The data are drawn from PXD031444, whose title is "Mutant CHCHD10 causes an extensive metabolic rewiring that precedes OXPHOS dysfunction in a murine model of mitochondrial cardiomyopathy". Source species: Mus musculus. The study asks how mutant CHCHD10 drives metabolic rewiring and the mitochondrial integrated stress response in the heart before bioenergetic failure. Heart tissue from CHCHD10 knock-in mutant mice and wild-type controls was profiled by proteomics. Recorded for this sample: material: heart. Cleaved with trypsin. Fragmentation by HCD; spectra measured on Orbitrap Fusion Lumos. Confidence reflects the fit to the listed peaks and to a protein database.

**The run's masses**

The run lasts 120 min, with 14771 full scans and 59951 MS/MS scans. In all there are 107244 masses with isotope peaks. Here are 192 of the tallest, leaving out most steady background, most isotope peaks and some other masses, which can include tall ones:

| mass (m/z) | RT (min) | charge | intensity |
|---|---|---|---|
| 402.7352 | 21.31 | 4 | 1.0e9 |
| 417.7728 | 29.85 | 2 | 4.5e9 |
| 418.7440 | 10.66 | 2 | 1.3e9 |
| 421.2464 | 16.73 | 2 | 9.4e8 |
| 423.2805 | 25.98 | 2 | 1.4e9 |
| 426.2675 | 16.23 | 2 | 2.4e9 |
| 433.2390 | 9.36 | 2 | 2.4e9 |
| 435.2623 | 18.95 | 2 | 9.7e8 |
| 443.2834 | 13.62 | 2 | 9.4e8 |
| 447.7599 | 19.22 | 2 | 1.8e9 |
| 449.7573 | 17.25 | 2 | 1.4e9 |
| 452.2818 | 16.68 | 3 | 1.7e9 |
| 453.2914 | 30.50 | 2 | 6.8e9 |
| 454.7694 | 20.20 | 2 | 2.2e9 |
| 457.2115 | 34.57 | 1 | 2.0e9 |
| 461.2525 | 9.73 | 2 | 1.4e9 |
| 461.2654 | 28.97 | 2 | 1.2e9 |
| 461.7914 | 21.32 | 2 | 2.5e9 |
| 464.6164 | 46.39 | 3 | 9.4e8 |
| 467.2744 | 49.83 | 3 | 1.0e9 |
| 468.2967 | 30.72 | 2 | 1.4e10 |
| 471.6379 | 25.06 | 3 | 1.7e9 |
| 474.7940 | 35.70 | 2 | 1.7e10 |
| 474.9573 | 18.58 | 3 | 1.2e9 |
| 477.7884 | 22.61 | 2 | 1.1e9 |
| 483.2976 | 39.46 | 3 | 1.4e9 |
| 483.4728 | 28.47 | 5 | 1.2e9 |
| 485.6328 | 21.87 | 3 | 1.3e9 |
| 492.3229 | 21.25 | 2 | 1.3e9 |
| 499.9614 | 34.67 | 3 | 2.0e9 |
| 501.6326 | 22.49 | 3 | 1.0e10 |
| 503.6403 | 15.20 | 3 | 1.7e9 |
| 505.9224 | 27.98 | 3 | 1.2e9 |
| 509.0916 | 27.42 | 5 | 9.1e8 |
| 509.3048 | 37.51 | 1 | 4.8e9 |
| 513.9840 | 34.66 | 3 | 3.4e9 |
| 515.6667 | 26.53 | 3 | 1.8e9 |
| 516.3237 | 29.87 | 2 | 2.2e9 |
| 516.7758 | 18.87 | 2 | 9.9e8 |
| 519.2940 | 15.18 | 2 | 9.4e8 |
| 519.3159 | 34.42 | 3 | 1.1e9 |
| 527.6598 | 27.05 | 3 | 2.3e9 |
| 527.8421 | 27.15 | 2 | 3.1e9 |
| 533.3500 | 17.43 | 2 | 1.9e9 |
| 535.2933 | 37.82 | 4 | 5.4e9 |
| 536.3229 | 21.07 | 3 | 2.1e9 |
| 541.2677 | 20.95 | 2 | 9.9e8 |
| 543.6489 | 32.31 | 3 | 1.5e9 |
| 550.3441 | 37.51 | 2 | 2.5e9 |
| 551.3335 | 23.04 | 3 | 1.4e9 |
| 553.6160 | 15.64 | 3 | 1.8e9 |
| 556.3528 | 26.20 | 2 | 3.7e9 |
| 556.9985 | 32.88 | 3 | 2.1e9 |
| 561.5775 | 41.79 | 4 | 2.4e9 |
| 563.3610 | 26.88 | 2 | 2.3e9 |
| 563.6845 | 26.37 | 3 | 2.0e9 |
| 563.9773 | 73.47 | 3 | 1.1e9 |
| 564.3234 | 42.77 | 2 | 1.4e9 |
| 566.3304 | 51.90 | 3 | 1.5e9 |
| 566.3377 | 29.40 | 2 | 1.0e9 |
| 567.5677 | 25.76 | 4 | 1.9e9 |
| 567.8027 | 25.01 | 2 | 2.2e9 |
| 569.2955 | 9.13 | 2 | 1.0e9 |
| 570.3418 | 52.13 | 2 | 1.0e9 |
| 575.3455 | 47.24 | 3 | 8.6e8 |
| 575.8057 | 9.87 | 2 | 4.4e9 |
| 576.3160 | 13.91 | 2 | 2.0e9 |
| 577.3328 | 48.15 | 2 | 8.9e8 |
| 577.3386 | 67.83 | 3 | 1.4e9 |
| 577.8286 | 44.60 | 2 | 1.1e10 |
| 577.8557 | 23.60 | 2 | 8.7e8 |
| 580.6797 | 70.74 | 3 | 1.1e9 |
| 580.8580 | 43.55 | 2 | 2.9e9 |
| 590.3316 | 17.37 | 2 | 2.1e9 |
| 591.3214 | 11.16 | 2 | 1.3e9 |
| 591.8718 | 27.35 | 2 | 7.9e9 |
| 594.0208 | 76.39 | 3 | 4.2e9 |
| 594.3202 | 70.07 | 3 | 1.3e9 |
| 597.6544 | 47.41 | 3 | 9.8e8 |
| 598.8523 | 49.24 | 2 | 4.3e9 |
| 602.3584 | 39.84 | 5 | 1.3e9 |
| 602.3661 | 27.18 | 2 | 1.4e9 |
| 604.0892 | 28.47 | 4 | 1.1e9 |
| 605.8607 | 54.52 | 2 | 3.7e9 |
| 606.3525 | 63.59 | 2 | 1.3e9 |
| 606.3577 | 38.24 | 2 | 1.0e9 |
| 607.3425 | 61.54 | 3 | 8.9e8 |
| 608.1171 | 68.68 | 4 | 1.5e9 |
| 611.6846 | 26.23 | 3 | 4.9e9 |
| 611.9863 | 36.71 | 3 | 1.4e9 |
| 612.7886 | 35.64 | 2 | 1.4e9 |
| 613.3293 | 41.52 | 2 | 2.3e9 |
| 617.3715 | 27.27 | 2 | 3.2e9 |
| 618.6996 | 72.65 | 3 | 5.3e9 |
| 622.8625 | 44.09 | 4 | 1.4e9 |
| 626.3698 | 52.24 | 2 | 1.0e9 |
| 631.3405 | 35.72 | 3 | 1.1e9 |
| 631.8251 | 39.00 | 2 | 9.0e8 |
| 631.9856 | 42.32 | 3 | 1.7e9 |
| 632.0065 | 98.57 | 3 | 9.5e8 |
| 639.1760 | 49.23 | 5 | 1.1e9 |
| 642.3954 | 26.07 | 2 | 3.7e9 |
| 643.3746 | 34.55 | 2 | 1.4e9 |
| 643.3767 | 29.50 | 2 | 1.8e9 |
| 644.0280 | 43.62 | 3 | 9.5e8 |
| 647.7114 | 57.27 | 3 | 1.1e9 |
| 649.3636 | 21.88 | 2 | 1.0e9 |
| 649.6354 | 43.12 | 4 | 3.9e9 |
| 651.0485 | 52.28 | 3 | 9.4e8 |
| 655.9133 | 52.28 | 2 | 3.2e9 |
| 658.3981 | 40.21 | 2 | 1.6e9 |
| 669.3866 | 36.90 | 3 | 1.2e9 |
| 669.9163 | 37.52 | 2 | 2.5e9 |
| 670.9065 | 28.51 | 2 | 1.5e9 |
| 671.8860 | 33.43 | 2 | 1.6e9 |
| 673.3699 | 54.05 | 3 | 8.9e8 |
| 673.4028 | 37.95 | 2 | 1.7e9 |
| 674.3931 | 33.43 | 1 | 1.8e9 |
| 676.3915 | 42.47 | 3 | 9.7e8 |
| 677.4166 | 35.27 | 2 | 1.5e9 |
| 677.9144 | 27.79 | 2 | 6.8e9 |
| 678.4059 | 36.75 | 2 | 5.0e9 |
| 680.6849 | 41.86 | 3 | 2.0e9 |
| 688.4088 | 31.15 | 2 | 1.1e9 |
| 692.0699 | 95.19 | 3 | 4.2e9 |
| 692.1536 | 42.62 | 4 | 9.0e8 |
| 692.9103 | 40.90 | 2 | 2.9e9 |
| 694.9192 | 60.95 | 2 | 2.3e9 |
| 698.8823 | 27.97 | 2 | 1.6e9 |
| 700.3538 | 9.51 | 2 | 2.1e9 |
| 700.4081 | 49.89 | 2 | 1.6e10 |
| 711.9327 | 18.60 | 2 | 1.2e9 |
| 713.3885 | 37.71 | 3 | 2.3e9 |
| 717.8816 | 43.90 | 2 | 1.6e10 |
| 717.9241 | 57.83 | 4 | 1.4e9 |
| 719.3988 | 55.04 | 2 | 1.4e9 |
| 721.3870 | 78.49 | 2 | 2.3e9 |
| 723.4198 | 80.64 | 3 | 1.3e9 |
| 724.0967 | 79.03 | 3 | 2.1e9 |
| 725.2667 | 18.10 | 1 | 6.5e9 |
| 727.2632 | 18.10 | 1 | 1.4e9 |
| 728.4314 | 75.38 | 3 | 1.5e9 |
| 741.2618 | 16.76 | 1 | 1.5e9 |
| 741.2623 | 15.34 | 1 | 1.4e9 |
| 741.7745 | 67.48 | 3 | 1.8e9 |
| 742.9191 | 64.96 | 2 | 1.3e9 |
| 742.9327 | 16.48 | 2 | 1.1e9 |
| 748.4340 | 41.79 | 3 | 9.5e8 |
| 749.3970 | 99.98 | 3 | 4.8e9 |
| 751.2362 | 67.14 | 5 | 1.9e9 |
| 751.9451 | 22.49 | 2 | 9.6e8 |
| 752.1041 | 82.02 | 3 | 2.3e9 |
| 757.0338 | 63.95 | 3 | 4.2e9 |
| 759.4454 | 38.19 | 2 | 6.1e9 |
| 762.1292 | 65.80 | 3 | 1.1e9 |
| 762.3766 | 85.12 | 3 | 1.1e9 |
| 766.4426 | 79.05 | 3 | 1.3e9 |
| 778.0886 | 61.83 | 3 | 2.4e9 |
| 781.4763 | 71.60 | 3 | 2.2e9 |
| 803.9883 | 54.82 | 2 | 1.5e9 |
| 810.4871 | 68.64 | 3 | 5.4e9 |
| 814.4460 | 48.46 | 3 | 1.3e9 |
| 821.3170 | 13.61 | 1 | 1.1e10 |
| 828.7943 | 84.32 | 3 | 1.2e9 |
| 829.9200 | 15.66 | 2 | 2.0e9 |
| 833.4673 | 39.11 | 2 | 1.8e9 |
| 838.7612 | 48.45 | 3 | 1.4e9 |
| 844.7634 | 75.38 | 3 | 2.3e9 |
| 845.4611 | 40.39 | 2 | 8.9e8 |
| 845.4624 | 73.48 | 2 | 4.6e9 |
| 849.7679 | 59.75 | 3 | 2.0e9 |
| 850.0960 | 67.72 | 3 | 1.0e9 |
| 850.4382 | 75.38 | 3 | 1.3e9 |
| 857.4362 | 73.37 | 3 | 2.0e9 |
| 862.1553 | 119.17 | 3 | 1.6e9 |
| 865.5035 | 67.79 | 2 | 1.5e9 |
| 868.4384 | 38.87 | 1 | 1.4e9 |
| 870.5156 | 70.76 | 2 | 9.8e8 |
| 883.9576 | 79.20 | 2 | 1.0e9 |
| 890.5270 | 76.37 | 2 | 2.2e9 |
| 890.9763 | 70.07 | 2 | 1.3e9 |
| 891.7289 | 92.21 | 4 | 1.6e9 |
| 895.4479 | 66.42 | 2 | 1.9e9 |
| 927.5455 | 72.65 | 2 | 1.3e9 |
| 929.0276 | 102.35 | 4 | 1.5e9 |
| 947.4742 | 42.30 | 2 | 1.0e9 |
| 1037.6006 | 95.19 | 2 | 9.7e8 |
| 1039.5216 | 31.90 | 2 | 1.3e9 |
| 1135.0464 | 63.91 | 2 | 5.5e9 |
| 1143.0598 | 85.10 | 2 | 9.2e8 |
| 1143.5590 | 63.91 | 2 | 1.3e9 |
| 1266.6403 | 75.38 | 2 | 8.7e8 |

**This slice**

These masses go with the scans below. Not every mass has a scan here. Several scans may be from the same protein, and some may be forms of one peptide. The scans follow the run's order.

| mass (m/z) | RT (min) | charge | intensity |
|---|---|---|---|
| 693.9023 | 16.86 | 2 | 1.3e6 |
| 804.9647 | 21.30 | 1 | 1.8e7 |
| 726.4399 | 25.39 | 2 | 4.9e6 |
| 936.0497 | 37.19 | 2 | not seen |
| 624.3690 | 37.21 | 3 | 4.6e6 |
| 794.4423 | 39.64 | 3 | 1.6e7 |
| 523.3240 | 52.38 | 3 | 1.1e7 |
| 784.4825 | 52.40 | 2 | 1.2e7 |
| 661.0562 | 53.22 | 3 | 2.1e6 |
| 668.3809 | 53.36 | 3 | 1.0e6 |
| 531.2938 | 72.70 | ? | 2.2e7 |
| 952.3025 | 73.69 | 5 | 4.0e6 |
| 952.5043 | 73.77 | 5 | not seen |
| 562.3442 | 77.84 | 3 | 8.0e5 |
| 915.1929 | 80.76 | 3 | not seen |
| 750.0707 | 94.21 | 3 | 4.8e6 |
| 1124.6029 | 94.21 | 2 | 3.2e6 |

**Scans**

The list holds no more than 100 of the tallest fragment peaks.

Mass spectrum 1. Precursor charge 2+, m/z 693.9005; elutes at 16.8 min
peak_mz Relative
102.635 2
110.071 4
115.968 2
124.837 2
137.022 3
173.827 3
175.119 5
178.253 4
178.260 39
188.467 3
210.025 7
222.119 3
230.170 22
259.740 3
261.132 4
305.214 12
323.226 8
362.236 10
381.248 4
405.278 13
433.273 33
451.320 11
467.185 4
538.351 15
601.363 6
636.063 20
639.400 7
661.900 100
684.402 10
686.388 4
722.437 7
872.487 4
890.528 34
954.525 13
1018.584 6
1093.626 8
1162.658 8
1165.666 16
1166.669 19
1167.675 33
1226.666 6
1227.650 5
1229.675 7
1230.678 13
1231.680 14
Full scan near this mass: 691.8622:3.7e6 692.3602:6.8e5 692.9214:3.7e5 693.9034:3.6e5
Matched peaks: 305.214 [whole tag], 362.236 [b1], 405.278 [a2], 433.273 [b2], 451.320 [y1], 538.351 [y2], 601.363 [b4], 639.400 [y3], 661.900 [parent-CH4SO++], 684.402 [b5-CH4SO], 722.437 [y4-CH4SO], 890.528 [y6-CH4SO], 954.525 [y6]
Likeliest peptide: [+304.2071]-GAPAM[+15.9949]TSK[+304.2071] (0.99)

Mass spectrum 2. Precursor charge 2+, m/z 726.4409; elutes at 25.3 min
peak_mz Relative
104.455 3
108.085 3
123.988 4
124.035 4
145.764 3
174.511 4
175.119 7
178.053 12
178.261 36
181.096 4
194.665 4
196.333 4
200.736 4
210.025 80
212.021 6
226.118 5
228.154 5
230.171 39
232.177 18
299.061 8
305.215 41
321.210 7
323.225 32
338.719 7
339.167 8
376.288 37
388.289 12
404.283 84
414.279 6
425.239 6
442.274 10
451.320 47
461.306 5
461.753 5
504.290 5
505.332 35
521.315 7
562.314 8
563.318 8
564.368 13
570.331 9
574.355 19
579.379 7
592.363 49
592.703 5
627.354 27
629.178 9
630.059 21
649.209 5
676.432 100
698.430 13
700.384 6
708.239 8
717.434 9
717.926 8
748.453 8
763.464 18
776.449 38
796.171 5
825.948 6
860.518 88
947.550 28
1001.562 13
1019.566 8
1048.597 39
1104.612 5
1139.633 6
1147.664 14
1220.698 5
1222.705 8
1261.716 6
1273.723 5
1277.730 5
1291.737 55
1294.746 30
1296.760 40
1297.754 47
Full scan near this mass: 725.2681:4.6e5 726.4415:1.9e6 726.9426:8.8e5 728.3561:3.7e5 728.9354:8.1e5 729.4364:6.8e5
Matched peaks: 226.118 [internal PQ], 305.215 [whole tag], 376.288 [a1], 404.283 [b1], 451.320 [y1], 505.332 [b2], 564.368 [a3], 574.355 [b3-H2O], 579.379 [y2], 592.363 [b3], 676.432 [y3], 717.434 [parent-H2O++], 717.926 [parent-NH3++], 748.453 [a5], 763.464 [y4], 776.449 [b5], 860.518 [y5], 947.550 [y6], 1001.562 [b7], 1048.597 [y7]
Likeliest peptide: [+304.2071]-VTSPSPQK[+304.2071] (0.99)

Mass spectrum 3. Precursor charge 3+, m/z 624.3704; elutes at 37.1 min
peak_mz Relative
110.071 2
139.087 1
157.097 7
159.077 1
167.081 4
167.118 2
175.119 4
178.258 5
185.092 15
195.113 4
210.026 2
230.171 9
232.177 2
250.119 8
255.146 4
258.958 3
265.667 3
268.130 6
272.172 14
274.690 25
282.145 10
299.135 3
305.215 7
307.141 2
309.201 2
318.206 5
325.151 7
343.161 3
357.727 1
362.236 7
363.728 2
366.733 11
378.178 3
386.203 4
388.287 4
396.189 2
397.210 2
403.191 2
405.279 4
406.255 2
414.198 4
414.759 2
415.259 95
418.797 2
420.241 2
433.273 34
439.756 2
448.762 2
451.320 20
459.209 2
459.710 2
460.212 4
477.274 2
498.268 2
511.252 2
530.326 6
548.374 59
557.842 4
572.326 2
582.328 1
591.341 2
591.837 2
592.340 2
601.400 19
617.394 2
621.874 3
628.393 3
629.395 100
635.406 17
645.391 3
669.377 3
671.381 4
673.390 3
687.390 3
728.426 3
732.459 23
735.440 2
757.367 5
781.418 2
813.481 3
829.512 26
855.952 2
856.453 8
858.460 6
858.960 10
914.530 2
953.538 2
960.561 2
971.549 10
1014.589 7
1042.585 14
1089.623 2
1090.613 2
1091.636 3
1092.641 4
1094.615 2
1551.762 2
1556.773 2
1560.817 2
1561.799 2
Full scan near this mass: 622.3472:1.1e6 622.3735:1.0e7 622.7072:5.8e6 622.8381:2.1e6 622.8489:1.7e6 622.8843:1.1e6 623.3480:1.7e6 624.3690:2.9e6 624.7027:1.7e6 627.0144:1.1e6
Matched peaks: 157.097 [internal PS-CO], 159.077 [internal TG], 167.081 [internal PS-H2O], 167.118 [internal PP-CO], 185.092 [internal PS], 195.113 [internal PP], 274.690 [y2++], 282.145 [internal PPS], 305.215 [whole tag], 309.201 [y3-H2O++], 318.206 [y3++], 343.161 [internal PSTG], 357.727 [y4-H2O++], 362.236 [b1], 366.733 [y4++], 405.279 [a2], 406.255 [y5-H2O++], 414.198 [internal PSTGA], 415.259 [y5++], 433.273 [b2], 451.320 [y1], 511.252 [internal PSTGAP], 530.326 [b3], 548.374 [y2], 601.400 [a4], 617.394 [y3-H2O], 629.395 [b4], 635.406 [y3], 732.459 [y4], 813.481 [b6], 829.512 [y5], 914.530 [b7], 953.538 [b8-H2O], 971.549 [b8], 1014.589 [a9], 1042.585 [b9]
Likeliest peptide: [+304.2071]-GAPVPSTGAPPSPK[+304.2071] (0.99)

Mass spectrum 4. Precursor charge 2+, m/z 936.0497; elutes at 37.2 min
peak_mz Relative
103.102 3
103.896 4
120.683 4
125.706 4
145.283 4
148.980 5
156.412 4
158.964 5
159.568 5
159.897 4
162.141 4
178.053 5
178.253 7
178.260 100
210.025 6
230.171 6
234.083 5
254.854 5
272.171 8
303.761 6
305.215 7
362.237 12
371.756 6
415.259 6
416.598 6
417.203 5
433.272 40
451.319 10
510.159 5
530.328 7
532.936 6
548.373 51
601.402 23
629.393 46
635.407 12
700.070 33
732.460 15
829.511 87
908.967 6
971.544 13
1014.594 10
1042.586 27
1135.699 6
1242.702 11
Same neutral mass as scan 3, in a different charge state and at about the same time. The peaks in common include scan 3's b4, b8, b9, y1, y2, y3, y4 and y5.
Matched peaks: 305.215 [whole tag], 362.237 [b1], 415.259 [b2-H2O], 433.272 [b2], 451.319 [y1], 530.328 [b3], 548.373 [y2], 601.402 [a4], 629.393 [b4], 635.407 [y3], 732.460 [y4], 829.511 [y5], 971.544 [b8], 1014.594 [a9], 1042.586 [b9], 1242.702 [y10]
Likeliest peptide: [+304.2071]-GAPVPSTGAPPSPK[+304.2071] (0.99)

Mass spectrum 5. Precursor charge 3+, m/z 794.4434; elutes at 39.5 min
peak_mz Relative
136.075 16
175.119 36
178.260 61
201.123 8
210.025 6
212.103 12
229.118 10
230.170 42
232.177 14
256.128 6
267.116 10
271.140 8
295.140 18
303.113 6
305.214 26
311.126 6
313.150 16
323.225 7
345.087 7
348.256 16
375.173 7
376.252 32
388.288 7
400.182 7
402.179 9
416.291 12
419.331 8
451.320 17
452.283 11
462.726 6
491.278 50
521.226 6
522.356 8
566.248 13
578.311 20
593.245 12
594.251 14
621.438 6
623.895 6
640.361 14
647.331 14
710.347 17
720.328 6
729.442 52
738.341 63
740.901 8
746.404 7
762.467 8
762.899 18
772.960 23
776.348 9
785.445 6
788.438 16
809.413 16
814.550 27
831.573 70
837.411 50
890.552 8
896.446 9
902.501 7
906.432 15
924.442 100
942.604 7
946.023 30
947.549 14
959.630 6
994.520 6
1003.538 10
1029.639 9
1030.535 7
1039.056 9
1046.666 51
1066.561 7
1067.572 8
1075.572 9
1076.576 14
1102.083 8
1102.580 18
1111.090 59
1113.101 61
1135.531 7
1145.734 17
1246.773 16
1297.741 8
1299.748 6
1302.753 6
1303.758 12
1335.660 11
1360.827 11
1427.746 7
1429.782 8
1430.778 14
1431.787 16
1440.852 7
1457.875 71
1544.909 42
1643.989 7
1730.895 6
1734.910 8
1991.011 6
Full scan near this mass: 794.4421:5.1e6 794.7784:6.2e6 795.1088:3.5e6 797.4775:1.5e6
Matched peaks: 201.123 [internal TV], 212.103 [internal PN], 295.140 [internal PNT-H2O], 305.214 [whole tag], 313.150 [internal PNT], 348.256 [a1], 376.252 [b1], 400.182 [internal SPNT], 416.291 [y4++], 491.278 [b2], 578.311 [b3], 621.438 [y2], 623.895 [y8++], 710.347 [a4], 720.328 [b4-H2O], 729.442 [y10++], 738.341 [b4], 772.960 [y11++], 788.438 [parent-H2O+++], 809.413 [a5], 814.550 [y4-NH3], 831.573 [y4], 837.411 [b5], 896.446 [a6], 902.501 [y13++], 906.432 [b6-H2O], 924.442 [b6], 942.604 [y5-NH3], 946.023 [y14++], 959.630 [y5], 1003.538 [y15++], 1029.639 [y6-NH3], 1046.666 [y6], 1135.531 [b8], 1145.734 [y7], 1246.773 [y8], 1335.660 [b10], 1360.827 [y9], 1440.852 [y10-NH3], 1457.875 [y10], 1544.909 [y11], 1643.989 [y12]
Likeliest peptide: [+304.2071]-ADSC[+57.0215]VSPNTVSQPLK[+304.2071]R[+14.0157] (0.60)

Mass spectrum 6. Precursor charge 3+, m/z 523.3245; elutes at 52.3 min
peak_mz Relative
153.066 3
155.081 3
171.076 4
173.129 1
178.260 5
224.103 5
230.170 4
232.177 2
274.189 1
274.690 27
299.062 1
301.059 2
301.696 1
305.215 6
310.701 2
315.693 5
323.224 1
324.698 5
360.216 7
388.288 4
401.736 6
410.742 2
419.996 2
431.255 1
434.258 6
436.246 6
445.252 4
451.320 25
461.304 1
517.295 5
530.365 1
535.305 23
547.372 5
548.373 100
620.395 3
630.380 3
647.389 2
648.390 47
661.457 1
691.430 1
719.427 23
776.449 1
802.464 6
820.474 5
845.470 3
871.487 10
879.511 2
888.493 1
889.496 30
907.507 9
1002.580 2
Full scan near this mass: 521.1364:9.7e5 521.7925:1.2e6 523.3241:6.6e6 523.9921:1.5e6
Matched peaks: 274.690 [y2++], 305.215 [whole tag], 434.258 [b1], 451.320 [y1], 517.295 [b2-H2O], 530.365 [y2-H2O], 535.305 [b2], 548.373 [y2], 620.395 [a3], 630.380 [b3-H2O], 648.390 [b3], 661.457 [y3], 691.430 [a4], 719.427 [b4], 802.464 [b5-H2O], 820.474 [b5], 879.511 [a6], 889.496 [b6-H2O], 907.507 [b6], 1002.580 [b7-H2O]
Likeliest peptide: [+304.2071]-ETLATSIPK[+304.2071] (0.99)

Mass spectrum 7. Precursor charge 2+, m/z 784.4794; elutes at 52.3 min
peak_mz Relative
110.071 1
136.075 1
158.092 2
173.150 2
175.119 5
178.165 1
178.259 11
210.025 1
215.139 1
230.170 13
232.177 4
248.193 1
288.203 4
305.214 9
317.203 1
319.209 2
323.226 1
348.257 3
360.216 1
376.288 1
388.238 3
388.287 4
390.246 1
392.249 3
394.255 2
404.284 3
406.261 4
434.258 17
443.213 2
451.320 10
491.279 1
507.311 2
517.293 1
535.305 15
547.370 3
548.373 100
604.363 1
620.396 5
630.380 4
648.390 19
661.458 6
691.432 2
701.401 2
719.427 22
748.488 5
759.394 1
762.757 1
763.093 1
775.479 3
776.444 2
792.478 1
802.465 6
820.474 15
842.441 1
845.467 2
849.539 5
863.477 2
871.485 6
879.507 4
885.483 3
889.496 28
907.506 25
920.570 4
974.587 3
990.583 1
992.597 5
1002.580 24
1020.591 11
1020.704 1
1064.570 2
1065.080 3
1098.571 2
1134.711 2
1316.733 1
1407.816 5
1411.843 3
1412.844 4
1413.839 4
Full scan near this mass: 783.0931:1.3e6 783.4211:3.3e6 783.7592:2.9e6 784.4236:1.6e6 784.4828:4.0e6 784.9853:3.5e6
The same neutral mass as scan 6, at another charge and at about the same time. Shared peaks include scan 6's b2, b3, b4, b5, b6, y1, y2 and y3.
Matched peaks: 215.139 [internal TL], 305.214 [whole tag], 406.261 [a1], 434.258 [b1], 451.320 [y1], 507.311 [a2], 517.293 [b2-H2O], 535.305 [b2], 548.373 [y2], 620.396 [a3], 630.380 [b3-H2O], 648.390 [b3], 661.458 [y3], 691.432 [a4], 719.427 [b4], 748.488 [y4], 775.479 [parent-H2O++], 792.478 [a5], 802.465 [b5-H2O], 820.474 [b5], 849.539 [y5], 879.507 [a6], 889.496 [b6-H2O], 907.506 [b6], 920.570 [y6], 992.597 [a7], 1002.580 [b7-H2O], 1020.591 [b7], 1134.711 [y8]
Likeliest peptide: [+304.2071]-ETLATSIPK[+304.2071] (0.99)

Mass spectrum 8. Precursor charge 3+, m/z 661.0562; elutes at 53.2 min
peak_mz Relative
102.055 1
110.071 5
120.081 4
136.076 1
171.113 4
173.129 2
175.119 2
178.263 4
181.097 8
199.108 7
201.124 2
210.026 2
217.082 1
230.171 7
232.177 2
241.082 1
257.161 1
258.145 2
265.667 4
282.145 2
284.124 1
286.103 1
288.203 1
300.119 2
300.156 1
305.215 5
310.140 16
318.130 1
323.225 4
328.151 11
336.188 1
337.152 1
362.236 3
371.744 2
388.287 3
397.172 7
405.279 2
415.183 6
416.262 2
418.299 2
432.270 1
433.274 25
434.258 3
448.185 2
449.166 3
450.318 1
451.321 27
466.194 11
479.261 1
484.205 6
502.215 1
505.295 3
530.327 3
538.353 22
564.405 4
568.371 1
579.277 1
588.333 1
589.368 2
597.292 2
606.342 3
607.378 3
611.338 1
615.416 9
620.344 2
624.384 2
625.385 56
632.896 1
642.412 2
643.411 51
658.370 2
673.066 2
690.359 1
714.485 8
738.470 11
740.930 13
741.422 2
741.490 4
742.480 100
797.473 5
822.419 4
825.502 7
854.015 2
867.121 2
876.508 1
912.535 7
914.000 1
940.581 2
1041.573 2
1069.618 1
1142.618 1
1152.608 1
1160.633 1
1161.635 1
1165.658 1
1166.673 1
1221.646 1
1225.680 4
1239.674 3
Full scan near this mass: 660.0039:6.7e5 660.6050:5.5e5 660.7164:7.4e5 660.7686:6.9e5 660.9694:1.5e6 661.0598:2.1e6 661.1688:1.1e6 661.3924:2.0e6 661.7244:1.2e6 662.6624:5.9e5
Matched peaks: 102.055 [imm. E], 171.113 [internal PT-CO], 173.129 [internal SI-CO], 181.097 [internal PT-H2O], 199.108 [internal PT], 201.124 [internal SI], 217.082 [internal ES], 300.119 [internal TES-H2O], 305.215 [whole tag], 310.140 [internal PTE-H2O], 318.130 [internal TES], 328.151 [internal PTE], 362.236 [b1], 405.279 [a2], 415.183 [internal PTES], 433.274 [b2], 451.321 [y1], 502.215 [internal PTESS], 530.327 [b3], 538.353 [y2], 607.378 [y3-H2O], 611.338 [y9-H2O++], 615.416 [a4], 620.344 [y9++], 625.385 [y3], 643.411 [b4], 714.485 [a5], 738.470 [y4], 742.480 [b5], 825.502 [y5], 912.535 [y6], 940.581 [b7], 1041.573 [y7], 1069.618 [b8], 1142.618 [y8], 1225.680 [b10-H2O], 1239.674 [y9]
Likeliest peptide: [+304.2071]-GAPIVPTESSISSK[+304.2071] (0.99)

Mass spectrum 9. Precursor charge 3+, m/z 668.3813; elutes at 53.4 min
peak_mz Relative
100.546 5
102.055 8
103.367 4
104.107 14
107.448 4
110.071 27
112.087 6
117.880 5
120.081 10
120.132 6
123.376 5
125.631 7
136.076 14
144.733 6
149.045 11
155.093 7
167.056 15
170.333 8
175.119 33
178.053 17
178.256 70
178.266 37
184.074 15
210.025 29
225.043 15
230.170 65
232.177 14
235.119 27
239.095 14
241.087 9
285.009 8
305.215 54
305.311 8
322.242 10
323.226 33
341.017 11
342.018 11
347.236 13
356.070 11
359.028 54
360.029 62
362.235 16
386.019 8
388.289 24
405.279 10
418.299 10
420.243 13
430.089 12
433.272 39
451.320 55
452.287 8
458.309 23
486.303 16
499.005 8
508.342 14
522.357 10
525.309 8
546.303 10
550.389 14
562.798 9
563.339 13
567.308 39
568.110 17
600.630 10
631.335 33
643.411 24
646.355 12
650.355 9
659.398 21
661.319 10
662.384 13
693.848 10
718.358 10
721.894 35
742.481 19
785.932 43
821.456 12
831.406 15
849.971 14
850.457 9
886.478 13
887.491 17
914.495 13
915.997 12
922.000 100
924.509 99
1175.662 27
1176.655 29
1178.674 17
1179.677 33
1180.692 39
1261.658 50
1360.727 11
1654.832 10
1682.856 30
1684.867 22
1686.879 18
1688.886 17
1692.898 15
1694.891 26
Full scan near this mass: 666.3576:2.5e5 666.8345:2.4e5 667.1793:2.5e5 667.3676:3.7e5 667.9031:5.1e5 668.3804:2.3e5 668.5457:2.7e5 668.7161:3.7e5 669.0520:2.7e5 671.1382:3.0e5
Matched peaks: nothing assigned
Likeliest peptide: unassigned

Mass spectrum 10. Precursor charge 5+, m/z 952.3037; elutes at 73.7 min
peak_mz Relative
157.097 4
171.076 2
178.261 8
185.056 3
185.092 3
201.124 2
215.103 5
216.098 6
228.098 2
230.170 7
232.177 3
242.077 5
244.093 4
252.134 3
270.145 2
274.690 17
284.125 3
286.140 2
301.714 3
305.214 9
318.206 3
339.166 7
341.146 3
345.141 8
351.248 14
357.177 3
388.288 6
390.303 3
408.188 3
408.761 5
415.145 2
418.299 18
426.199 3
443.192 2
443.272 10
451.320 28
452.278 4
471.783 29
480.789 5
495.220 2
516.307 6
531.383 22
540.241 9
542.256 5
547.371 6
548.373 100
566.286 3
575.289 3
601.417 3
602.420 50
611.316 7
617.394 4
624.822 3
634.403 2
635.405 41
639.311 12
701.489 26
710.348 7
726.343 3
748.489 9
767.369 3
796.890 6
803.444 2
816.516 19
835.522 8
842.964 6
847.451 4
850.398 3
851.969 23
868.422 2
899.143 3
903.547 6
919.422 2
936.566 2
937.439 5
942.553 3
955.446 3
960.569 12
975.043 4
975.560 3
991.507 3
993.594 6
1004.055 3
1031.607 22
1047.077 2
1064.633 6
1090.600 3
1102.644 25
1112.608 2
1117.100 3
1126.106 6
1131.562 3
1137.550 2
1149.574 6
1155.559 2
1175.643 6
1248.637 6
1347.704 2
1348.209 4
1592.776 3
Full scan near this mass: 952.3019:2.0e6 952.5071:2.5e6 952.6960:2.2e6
Matched peaks: 157.097 [internal PS-CO], 185.092 [internal PS], 201.124 [internal VT], 215.103 [internal VD], 216.098 [internal TN], 244.093 [internal NE], 252.134 [internal PPG], 274.690 [y2++], 286.140 [internal AVD], 305.214 [whole tag], 318.206 [y3++], 339.166 [internal SPPG], 345.141 [internal TNE], 357.177 [internal NEL], 390.303 [a1], 415.145 [internal PSDD], 418.299 [b1], 426.199 [internal PPGSS], 443.192 [internal PGSSN], 451.320 [y1], 531.383 [b2], 540.241 [internal PPGSSN], 542.256 [internal PGSSNV], 548.373 [y2], 602.420 [b3], 617.394 [y3-H2O], 635.405 [y3], 701.489 [b4], 748.489 [y4], 803.444 [y14++], 816.516 [b5], 835.522 [y5], 842.964 [y15-H2O++], 847.451 [internal PSDDK[+304.2071]], 851.969 [y15++], 903.547 [b6], 936.566 [y6], 942.553 [b7-H2O], 960.569 [b7], 975.043 [b14++], 993.594 [y7], 1031.607 [b8], 1047.077 [b16++], 1064.633 [y8], 1102.644 [b9], 1117.100 [b18-H2O++], 1126.106 [b18++], 1175.643 [b19++], 1347.704 [b22++], 1348.209 [b22++ 13C]
Likeliest peptide: [+304.2071]-LLAVDSGAAPSDDK[+304.2071]GSSAVTNELC[+57.0215]SPPGSSNVAGTSLSPK[+304.2071] picked at isotope +1 (0.95)

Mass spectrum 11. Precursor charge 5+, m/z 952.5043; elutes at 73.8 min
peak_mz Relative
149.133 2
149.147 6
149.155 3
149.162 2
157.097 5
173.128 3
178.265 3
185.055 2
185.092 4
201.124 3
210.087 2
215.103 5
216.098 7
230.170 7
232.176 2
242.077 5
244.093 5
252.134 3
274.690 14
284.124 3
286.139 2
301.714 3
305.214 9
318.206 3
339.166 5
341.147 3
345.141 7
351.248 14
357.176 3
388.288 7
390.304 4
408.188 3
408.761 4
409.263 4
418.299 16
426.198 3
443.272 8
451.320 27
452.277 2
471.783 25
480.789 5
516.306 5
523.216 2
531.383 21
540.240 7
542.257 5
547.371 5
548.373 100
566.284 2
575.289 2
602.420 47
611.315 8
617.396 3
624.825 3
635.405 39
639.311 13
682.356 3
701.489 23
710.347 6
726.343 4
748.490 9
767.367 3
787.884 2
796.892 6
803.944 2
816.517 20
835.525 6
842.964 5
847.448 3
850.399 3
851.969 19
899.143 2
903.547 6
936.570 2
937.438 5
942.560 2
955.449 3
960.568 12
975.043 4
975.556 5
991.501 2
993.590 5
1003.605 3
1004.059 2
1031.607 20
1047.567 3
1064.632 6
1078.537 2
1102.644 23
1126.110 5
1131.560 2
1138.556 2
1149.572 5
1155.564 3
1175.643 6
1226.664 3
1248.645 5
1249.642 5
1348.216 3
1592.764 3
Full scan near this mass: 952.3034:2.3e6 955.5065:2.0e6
Matched peaks: 157.097 [internal PS-CO], 173.128 [internal VT-CO], 185.092 [internal PS], 201.124 [internal VT], 215.103 [internal VD], 216.098 [internal TN], 244.093 [internal NE], 252.134 [internal PPG], 274.690 [y2++], 286.139 [internal AVD], 305.214 [whole tag], 318.206 [y3++], 339.166 [internal SPPG], 345.141 [internal TNE], 357.176 [internal NEL], 390.304 [a1], 409.263 [y5-H2O++], 418.299 [b1], 426.198 [internal PPGSS], 451.320 [y1], 531.383 [b2], 540.240 [internal PPGSSN], 542.257 [internal PGSSNV], 548.373 [y2], 602.420 [b3], 617.396 [y3-H2O], 635.405 [y3], 701.489 [b4], 748.490 [y4], 816.517 [b5], 835.525 [y5], 842.964 [y15-H2O++], 847.448 [internal PSDDK[+304.2071]], 851.969 [y15++], 903.547 [b6], 936.570 [y6], 942.560 [b7-H2O], 960.568 [b7], 975.043 [b14++], 993.590 [y7], 1003.605 [a8], 1031.607 [b8], 1064.632 [y8], 1102.644 [b9], 1126.110 [b18++], 1175.643 [b19++]
Likeliest peptide: [+304.2071]-LLAVDSGAAPSDDK[+304.2071]GSSAVTNELC[+57.0215]SPPGSSNVAGTSLSPK[+304.2071] picked at isotope +2 (0.90) / [+304.2071]-LLAVDSGAAPSDDK[+304.2071]GSSAVTN[+0.9840]ELC[+57.0215]SPPGSSNVAGTSLSPK[+304.2071] picked at isotope +1 (0.05)

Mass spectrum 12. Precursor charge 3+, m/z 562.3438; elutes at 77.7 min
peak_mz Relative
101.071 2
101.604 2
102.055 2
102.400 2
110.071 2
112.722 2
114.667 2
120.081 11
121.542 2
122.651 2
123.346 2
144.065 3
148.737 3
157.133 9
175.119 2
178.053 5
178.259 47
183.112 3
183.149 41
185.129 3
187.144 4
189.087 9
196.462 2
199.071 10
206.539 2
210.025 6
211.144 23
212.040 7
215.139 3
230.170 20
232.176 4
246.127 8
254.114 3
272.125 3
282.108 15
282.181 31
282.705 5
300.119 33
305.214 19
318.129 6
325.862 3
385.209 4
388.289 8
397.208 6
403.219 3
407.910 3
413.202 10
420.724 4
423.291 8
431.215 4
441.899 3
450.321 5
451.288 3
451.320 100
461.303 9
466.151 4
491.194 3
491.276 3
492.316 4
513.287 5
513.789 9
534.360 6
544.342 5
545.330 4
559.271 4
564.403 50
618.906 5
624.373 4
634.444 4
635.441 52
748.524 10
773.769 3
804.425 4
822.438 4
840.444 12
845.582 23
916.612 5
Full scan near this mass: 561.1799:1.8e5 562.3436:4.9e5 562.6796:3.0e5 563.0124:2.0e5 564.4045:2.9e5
Matched peaks: 101.071 [imm. Q], 157.133 [internal LA-CO], 183.149 [internal PL-CO], 185.129 [internal LA], 187.144 [internal TL-CO], 189.087 [a2], 199.071 [b2-H2O], 211.144 [internal PL], 215.139 [internal TL], 282.181 [internal PLA], 282.705 [y2++], 300.119 [b3-H2O], 305.214 [whole tag], 318.129 [b3], 403.219 [a4], 413.202 [b4-H2O], 423.291 [y5++], 431.215 [b4], 451.320 [y1], 492.316 [internal PLAPI], 559.271 [b5], 564.403 [y2], 635.441 [y3], 748.524 [y4], 822.438 [b8-H2O], 840.444 [b8], 845.582 [y5], 916.612 [y6]
Likeliest peptide: DTTLQPLAPIALK[+304.2071] (0.99)

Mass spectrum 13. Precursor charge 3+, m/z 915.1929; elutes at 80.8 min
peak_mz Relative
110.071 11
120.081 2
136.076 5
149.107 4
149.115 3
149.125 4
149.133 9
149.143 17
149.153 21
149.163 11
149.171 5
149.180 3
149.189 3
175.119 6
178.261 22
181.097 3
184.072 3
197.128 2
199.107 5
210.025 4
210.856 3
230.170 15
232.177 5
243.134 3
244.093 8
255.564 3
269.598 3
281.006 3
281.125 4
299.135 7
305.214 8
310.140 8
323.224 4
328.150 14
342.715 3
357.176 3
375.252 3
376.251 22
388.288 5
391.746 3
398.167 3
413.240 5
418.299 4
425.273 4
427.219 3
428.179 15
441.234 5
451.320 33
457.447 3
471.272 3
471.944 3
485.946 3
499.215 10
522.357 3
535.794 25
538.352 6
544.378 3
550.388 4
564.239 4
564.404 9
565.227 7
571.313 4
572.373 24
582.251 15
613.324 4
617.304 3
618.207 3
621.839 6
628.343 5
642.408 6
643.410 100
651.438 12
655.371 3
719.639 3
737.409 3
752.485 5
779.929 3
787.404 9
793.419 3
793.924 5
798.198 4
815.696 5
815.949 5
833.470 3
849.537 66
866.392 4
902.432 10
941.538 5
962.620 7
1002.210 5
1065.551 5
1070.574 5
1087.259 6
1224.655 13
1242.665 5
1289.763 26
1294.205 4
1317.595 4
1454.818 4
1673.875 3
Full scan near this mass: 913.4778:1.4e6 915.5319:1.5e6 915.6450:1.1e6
Matched peaks: 181.097 [internal PT-H2O], 197.128 [internal PV], 199.107 [internal PT], 243.134 [internal EI], 244.093 [internal NE], 281.125 [internal PSN-H2O], 299.135 [internal PSN], 305.214 [whole tag], 310.140 [internal PTE-H2O], 328.150 [internal PTE], 376.251 [b1], 425.273 [y5++], 427.219 [internal VPTE], 428.179 [internal PSNE], 441.234 [internal PTEI], 451.320 [y1], 499.215 [internal PSNEA], 544.378 [a3], 564.404 [y2], 572.373 [b3], 643.410 [b4], 651.438 [y3], 752.485 [y4], 849.537 [y5], 941.538 [b7], 962.620 [y6], 1070.574 [b8], 1224.655 [b10-H2O], 1242.665 [b10], 1289.763 [y9], 1454.818 [b12]
Likeliest peptide: [+304.2071]-APVAPSNEATIVPTEIPTSLK[+304.2071] (0.90)

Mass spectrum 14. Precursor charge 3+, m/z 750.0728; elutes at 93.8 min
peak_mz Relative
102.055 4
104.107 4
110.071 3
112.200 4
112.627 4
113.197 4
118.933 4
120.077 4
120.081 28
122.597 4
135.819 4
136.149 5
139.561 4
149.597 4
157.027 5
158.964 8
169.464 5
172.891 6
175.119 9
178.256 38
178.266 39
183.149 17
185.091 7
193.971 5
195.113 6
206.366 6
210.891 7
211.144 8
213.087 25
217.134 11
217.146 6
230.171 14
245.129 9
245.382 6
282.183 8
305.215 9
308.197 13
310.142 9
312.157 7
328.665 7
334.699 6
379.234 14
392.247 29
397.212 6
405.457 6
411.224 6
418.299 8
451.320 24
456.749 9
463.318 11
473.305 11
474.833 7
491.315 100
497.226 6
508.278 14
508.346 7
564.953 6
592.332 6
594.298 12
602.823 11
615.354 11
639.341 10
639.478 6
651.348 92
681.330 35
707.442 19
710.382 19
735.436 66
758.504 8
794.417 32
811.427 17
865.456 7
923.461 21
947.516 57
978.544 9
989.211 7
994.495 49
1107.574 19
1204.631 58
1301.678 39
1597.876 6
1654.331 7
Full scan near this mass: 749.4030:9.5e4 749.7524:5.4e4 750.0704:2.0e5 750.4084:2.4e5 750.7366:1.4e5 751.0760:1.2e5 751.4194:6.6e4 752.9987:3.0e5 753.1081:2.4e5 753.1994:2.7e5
Matched peaks: 102.055 [imm. E], 120.081 [imm. F], 175.119 [y1], 183.149 [internal PL-CO], 185.091 [internal PD-CO], 195.113 [internal PP], 211.144 [internal PL], 213.087 [internal PD], 217.134 [internal PF-CO], 245.129 [internal PF], 282.183 [internal PLA], 305.215 [whole tag], 308.197 [internal PPL], 310.142 [internal PDP], 379.234 [internal PPLA], 392.247 [b1], 411.224 [internal PLAE], 463.318 [a2], 473.305 [b2-H2O], 491.315 [b2], 508.278 [internal PPLAE], 594.298 [y5], 602.823 [y11++], 651.348 [y12++], 681.330 [y6], 707.442 [a4], 735.436 [b4], 794.417 [y7], 923.461 [y8], 947.516 [b6], 994.495 [y9], 1107.574 [y10], 1204.631 [y11], 1301.678 [y12]
Likeliest peptide: [+304.2071]-SVPFPDPPLAEISFSNAR (0.99)

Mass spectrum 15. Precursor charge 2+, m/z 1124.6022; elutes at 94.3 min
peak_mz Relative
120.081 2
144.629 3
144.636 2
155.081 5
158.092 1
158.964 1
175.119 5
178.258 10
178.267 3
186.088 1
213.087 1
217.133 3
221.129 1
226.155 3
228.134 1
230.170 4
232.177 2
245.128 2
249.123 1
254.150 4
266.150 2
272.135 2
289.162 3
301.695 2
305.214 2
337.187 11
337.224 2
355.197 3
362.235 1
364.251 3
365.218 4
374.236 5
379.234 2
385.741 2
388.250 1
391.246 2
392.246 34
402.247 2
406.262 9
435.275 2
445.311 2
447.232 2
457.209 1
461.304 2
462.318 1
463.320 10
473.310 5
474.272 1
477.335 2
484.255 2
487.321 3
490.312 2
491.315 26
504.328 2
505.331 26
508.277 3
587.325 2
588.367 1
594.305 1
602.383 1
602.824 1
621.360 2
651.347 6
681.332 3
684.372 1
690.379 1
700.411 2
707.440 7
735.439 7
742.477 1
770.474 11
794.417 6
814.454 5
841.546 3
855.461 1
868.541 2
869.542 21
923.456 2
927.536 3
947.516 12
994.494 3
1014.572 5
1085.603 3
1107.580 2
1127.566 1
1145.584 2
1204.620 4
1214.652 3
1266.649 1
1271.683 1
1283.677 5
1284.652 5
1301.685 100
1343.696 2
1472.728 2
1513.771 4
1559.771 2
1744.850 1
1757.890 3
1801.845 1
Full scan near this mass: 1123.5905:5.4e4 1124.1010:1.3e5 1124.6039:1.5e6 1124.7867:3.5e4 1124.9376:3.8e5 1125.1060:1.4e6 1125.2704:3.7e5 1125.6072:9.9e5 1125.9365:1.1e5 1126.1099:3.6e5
Same neutral mass as scan 14, at another charge. Shared peaks include that scan's y7, y8, y9, y10, y11, y11++, y12 and y12++.
Matched peaks: 120.081 [imm. F], 158.092 [y1-NH3], 175.119 [y1], 186.088 [internal NA], 213.087 [internal PD], 217.133 [internal PF-CO], 245.128 [internal PF], 305.214 [whole tag], 364.251 [a1], 379.234 [internal PPLA], 392.246 [b1], 447.232 [y4], 457.209 [internal PFPD], 463.320 [a2], 473.310 [b2-H2O], 491.315 [b2], 508.277 [internal PPLAE], 588.367 [b3], 594.305 [y5], 602.824 [y11++], 621.360 [internal PPLAEI], 651.347 [y12++], 681.332 [y6], 707.440 [a4], 735.439 [b4], 794.417 [y7], 923.456 [y8], 947.516 [b6], 994.494 [y9], 1107.580 [y10], 1204.620 [y11], 1283.677 [y12-H2O], 1284.652 [y12-NH3], 1301.685 [y12], 1513.771 [y14], 1757.890 [y16]
Likeliest peptide: [+304.2071]-SVPFPDPPLAEISFSNAR (0.95)
Looks chimeric with: [+304.2071]-TVPPAVPGVTFLSGGQSEEEASLNLNAINR (3+), giving 289.162 [y2], 402.247 [y3], 505.331 [b2], 587.325 [y5], 602.383 [b3], 700.411 [y6], 770.474 [b5], 814.454 [y7], 869.542 [b6], 927.536 [y8], 1014.572 [y9], 1085.603 [y10], 1214.652 [y11], 1343.696 [y12], 1472.728 [y13], 1559.771 [y14], 1744.850 [y16]

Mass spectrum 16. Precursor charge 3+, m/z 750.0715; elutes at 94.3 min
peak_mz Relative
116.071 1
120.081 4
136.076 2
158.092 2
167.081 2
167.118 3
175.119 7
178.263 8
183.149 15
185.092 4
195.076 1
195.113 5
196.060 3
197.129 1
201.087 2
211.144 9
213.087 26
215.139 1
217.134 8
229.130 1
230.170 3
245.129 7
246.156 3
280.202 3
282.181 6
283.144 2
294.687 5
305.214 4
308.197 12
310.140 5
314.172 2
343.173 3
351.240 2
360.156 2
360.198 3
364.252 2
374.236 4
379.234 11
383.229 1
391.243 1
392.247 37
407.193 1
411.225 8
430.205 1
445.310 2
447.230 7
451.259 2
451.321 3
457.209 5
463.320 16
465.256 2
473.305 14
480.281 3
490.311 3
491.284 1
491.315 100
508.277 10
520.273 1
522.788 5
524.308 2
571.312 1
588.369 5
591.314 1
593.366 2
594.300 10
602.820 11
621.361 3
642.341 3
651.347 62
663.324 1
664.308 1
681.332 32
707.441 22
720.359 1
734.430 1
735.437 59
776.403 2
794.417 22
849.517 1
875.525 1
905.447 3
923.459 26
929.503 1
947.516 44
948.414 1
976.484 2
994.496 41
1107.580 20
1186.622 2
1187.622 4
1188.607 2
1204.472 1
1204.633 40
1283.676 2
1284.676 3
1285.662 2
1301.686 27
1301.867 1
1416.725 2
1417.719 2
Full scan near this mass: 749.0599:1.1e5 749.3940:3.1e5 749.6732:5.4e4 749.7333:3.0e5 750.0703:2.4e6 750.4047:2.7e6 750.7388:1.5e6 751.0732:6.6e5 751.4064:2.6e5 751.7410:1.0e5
Same neutral mass as scan 15, in a different charge state and at about the same time. The peaks in common include scan 15's y7, y8, y9, y10, y11, y11++, y12 and y12++.
Matched peaks: 120.081 [imm. F], 158.092 [y1-NH3], 167.118 [internal PP-CO], 175.119 [y1], 183.149 [internal PL-CO], 185.092 [internal PD-CO], 195.113 [internal PP], 197.129 [internal VP], 201.087 [internal AE], 211.144 [internal PL], 213.087 [internal PD], 217.134 [internal PF-CO], 229.130 [y2-NH3], 245.129 [internal PF], 246.156 [y2], 282.181 [internal PLA], 305.214 [whole tag], 308.197 [internal PPL], 310.140 [internal PDP], 314.172 [internal LAE], 343.173 [y3-NH3], 360.156 [internal FPD], 360.198 [y3], 364.252 [a1], 379.234 [internal PPLA], 392.247 [b1], 407.193 [internal PDPP], 411.225 [internal PLAE], 430.205 [y4-NH3], 447.230 [y4], 457.209 [internal PFPD], 463.320 [a2], 473.305 [b2-H2O], 491.315 [b2], 508.277 [internal PPLAE], 520.273 [internal PDPPL], 524.308 [internal PLAEI], 588.369 [b3], 591.314 [internal PDPPLA], 594.300 [y5], 602.820 [y11++], 621.361 [internal PPLAEI], 642.341 [y12-H2O++], 651.347 [y12++], 663.324 [y6-H2O], 664.308 [y6-NH3], 681.332 [y6], 707.441 [a4], 735.437 [b4], 776.403 [y7-H2O], 794.417 [y7], 905.447 [y8-H2O], 923.459 [y8], 929.503 [b6-H2O], 947.516 [b6], 976.484 [y9-H2O], 994.496 [y9], 1107.580 [y10], 1186.622 [y11-H2O], 1204.633 [y11], 1283.676 [y12-H2O], 1284.676 [y12-H2O 13C], 1301.686 [y12], 1416.725 [y13], 1417.719 [y13 13C]
Likeliest peptide: [+304.2071]-SVPFPDPPLAEISFSNAR (0.99)

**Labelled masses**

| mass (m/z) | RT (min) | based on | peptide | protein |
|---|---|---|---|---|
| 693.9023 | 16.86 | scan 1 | [+304.2071]-GAPAM[+15.9949]TSK[+304.2071] | Naca |
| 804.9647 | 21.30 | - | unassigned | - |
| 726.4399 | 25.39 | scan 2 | [+304.2071]-VTSPSPQK[+304.2071] | Naca |
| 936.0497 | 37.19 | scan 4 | [+304.2071]-GAPVPSTGAPPSPK[+304.2071] | Naca |
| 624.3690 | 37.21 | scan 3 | [+304.2071]-GAPVPSTGAPPSPK[+304.2071] | Naca |
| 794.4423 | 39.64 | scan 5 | [+304.2071]-ADSC[+57.0215]VSPNTVSQPLK[+304.2071]R[+14.0157] (uncertain) | Naca, if the peptide is right |
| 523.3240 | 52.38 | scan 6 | [+304.2071]-ETLATSIPK[+304.2071] | Naca |
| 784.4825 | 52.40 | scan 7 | [+304.2071]-ETLATSIPK[+304.2071] | Naca |
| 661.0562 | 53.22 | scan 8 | [+304.2071]-GAPIVPTESSISSK[+304.2071] | Naca |
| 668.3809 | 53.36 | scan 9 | unassigned | - |
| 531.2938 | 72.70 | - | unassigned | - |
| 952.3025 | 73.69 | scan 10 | [+304.2071]-LLAVDSGAAPSDDK[+304.2071]GSSAVTNELC[+57.0215]SPPGSSNVAGTSLSPK[+304.2071] picked at isotope +1 | Naca |
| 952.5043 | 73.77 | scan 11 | [+304.2071]-LLAVDSGAAPSDDK[+304.2071]GSSAVTNELC[+57.0215]SPPGSSNVAGTSLSPK[+304.2071] picked at isotope +2 | Naca |
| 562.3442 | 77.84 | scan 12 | DTTLQPLAPIALK[+304.2071] | Naca |
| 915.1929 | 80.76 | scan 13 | [+304.2071]-APVAPSNEATIVPTEIPTSLK[+304.2071] | Naca |
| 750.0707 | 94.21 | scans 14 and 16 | [+304.2071]-SVPFPDPPLAEISFSNAR | Naca |
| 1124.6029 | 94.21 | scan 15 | [+304.2071]-SVPFPDPPLAEISFSNAR | Naca |

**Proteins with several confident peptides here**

- Scans 1, 2, 3, 4, 6, 7, 8, 10, 11, 12, 13, 14, 15 and 16: 9 peptides of Nascent polypeptide-associated complex subunit alpha, muscle-specific form (Naca, P70670). These scans cover residues 331-370, 505-517, 647-664, 754-781, 855-875, 885-901 and 910-917 of its 2187 residues. Scan 5 may belong here too.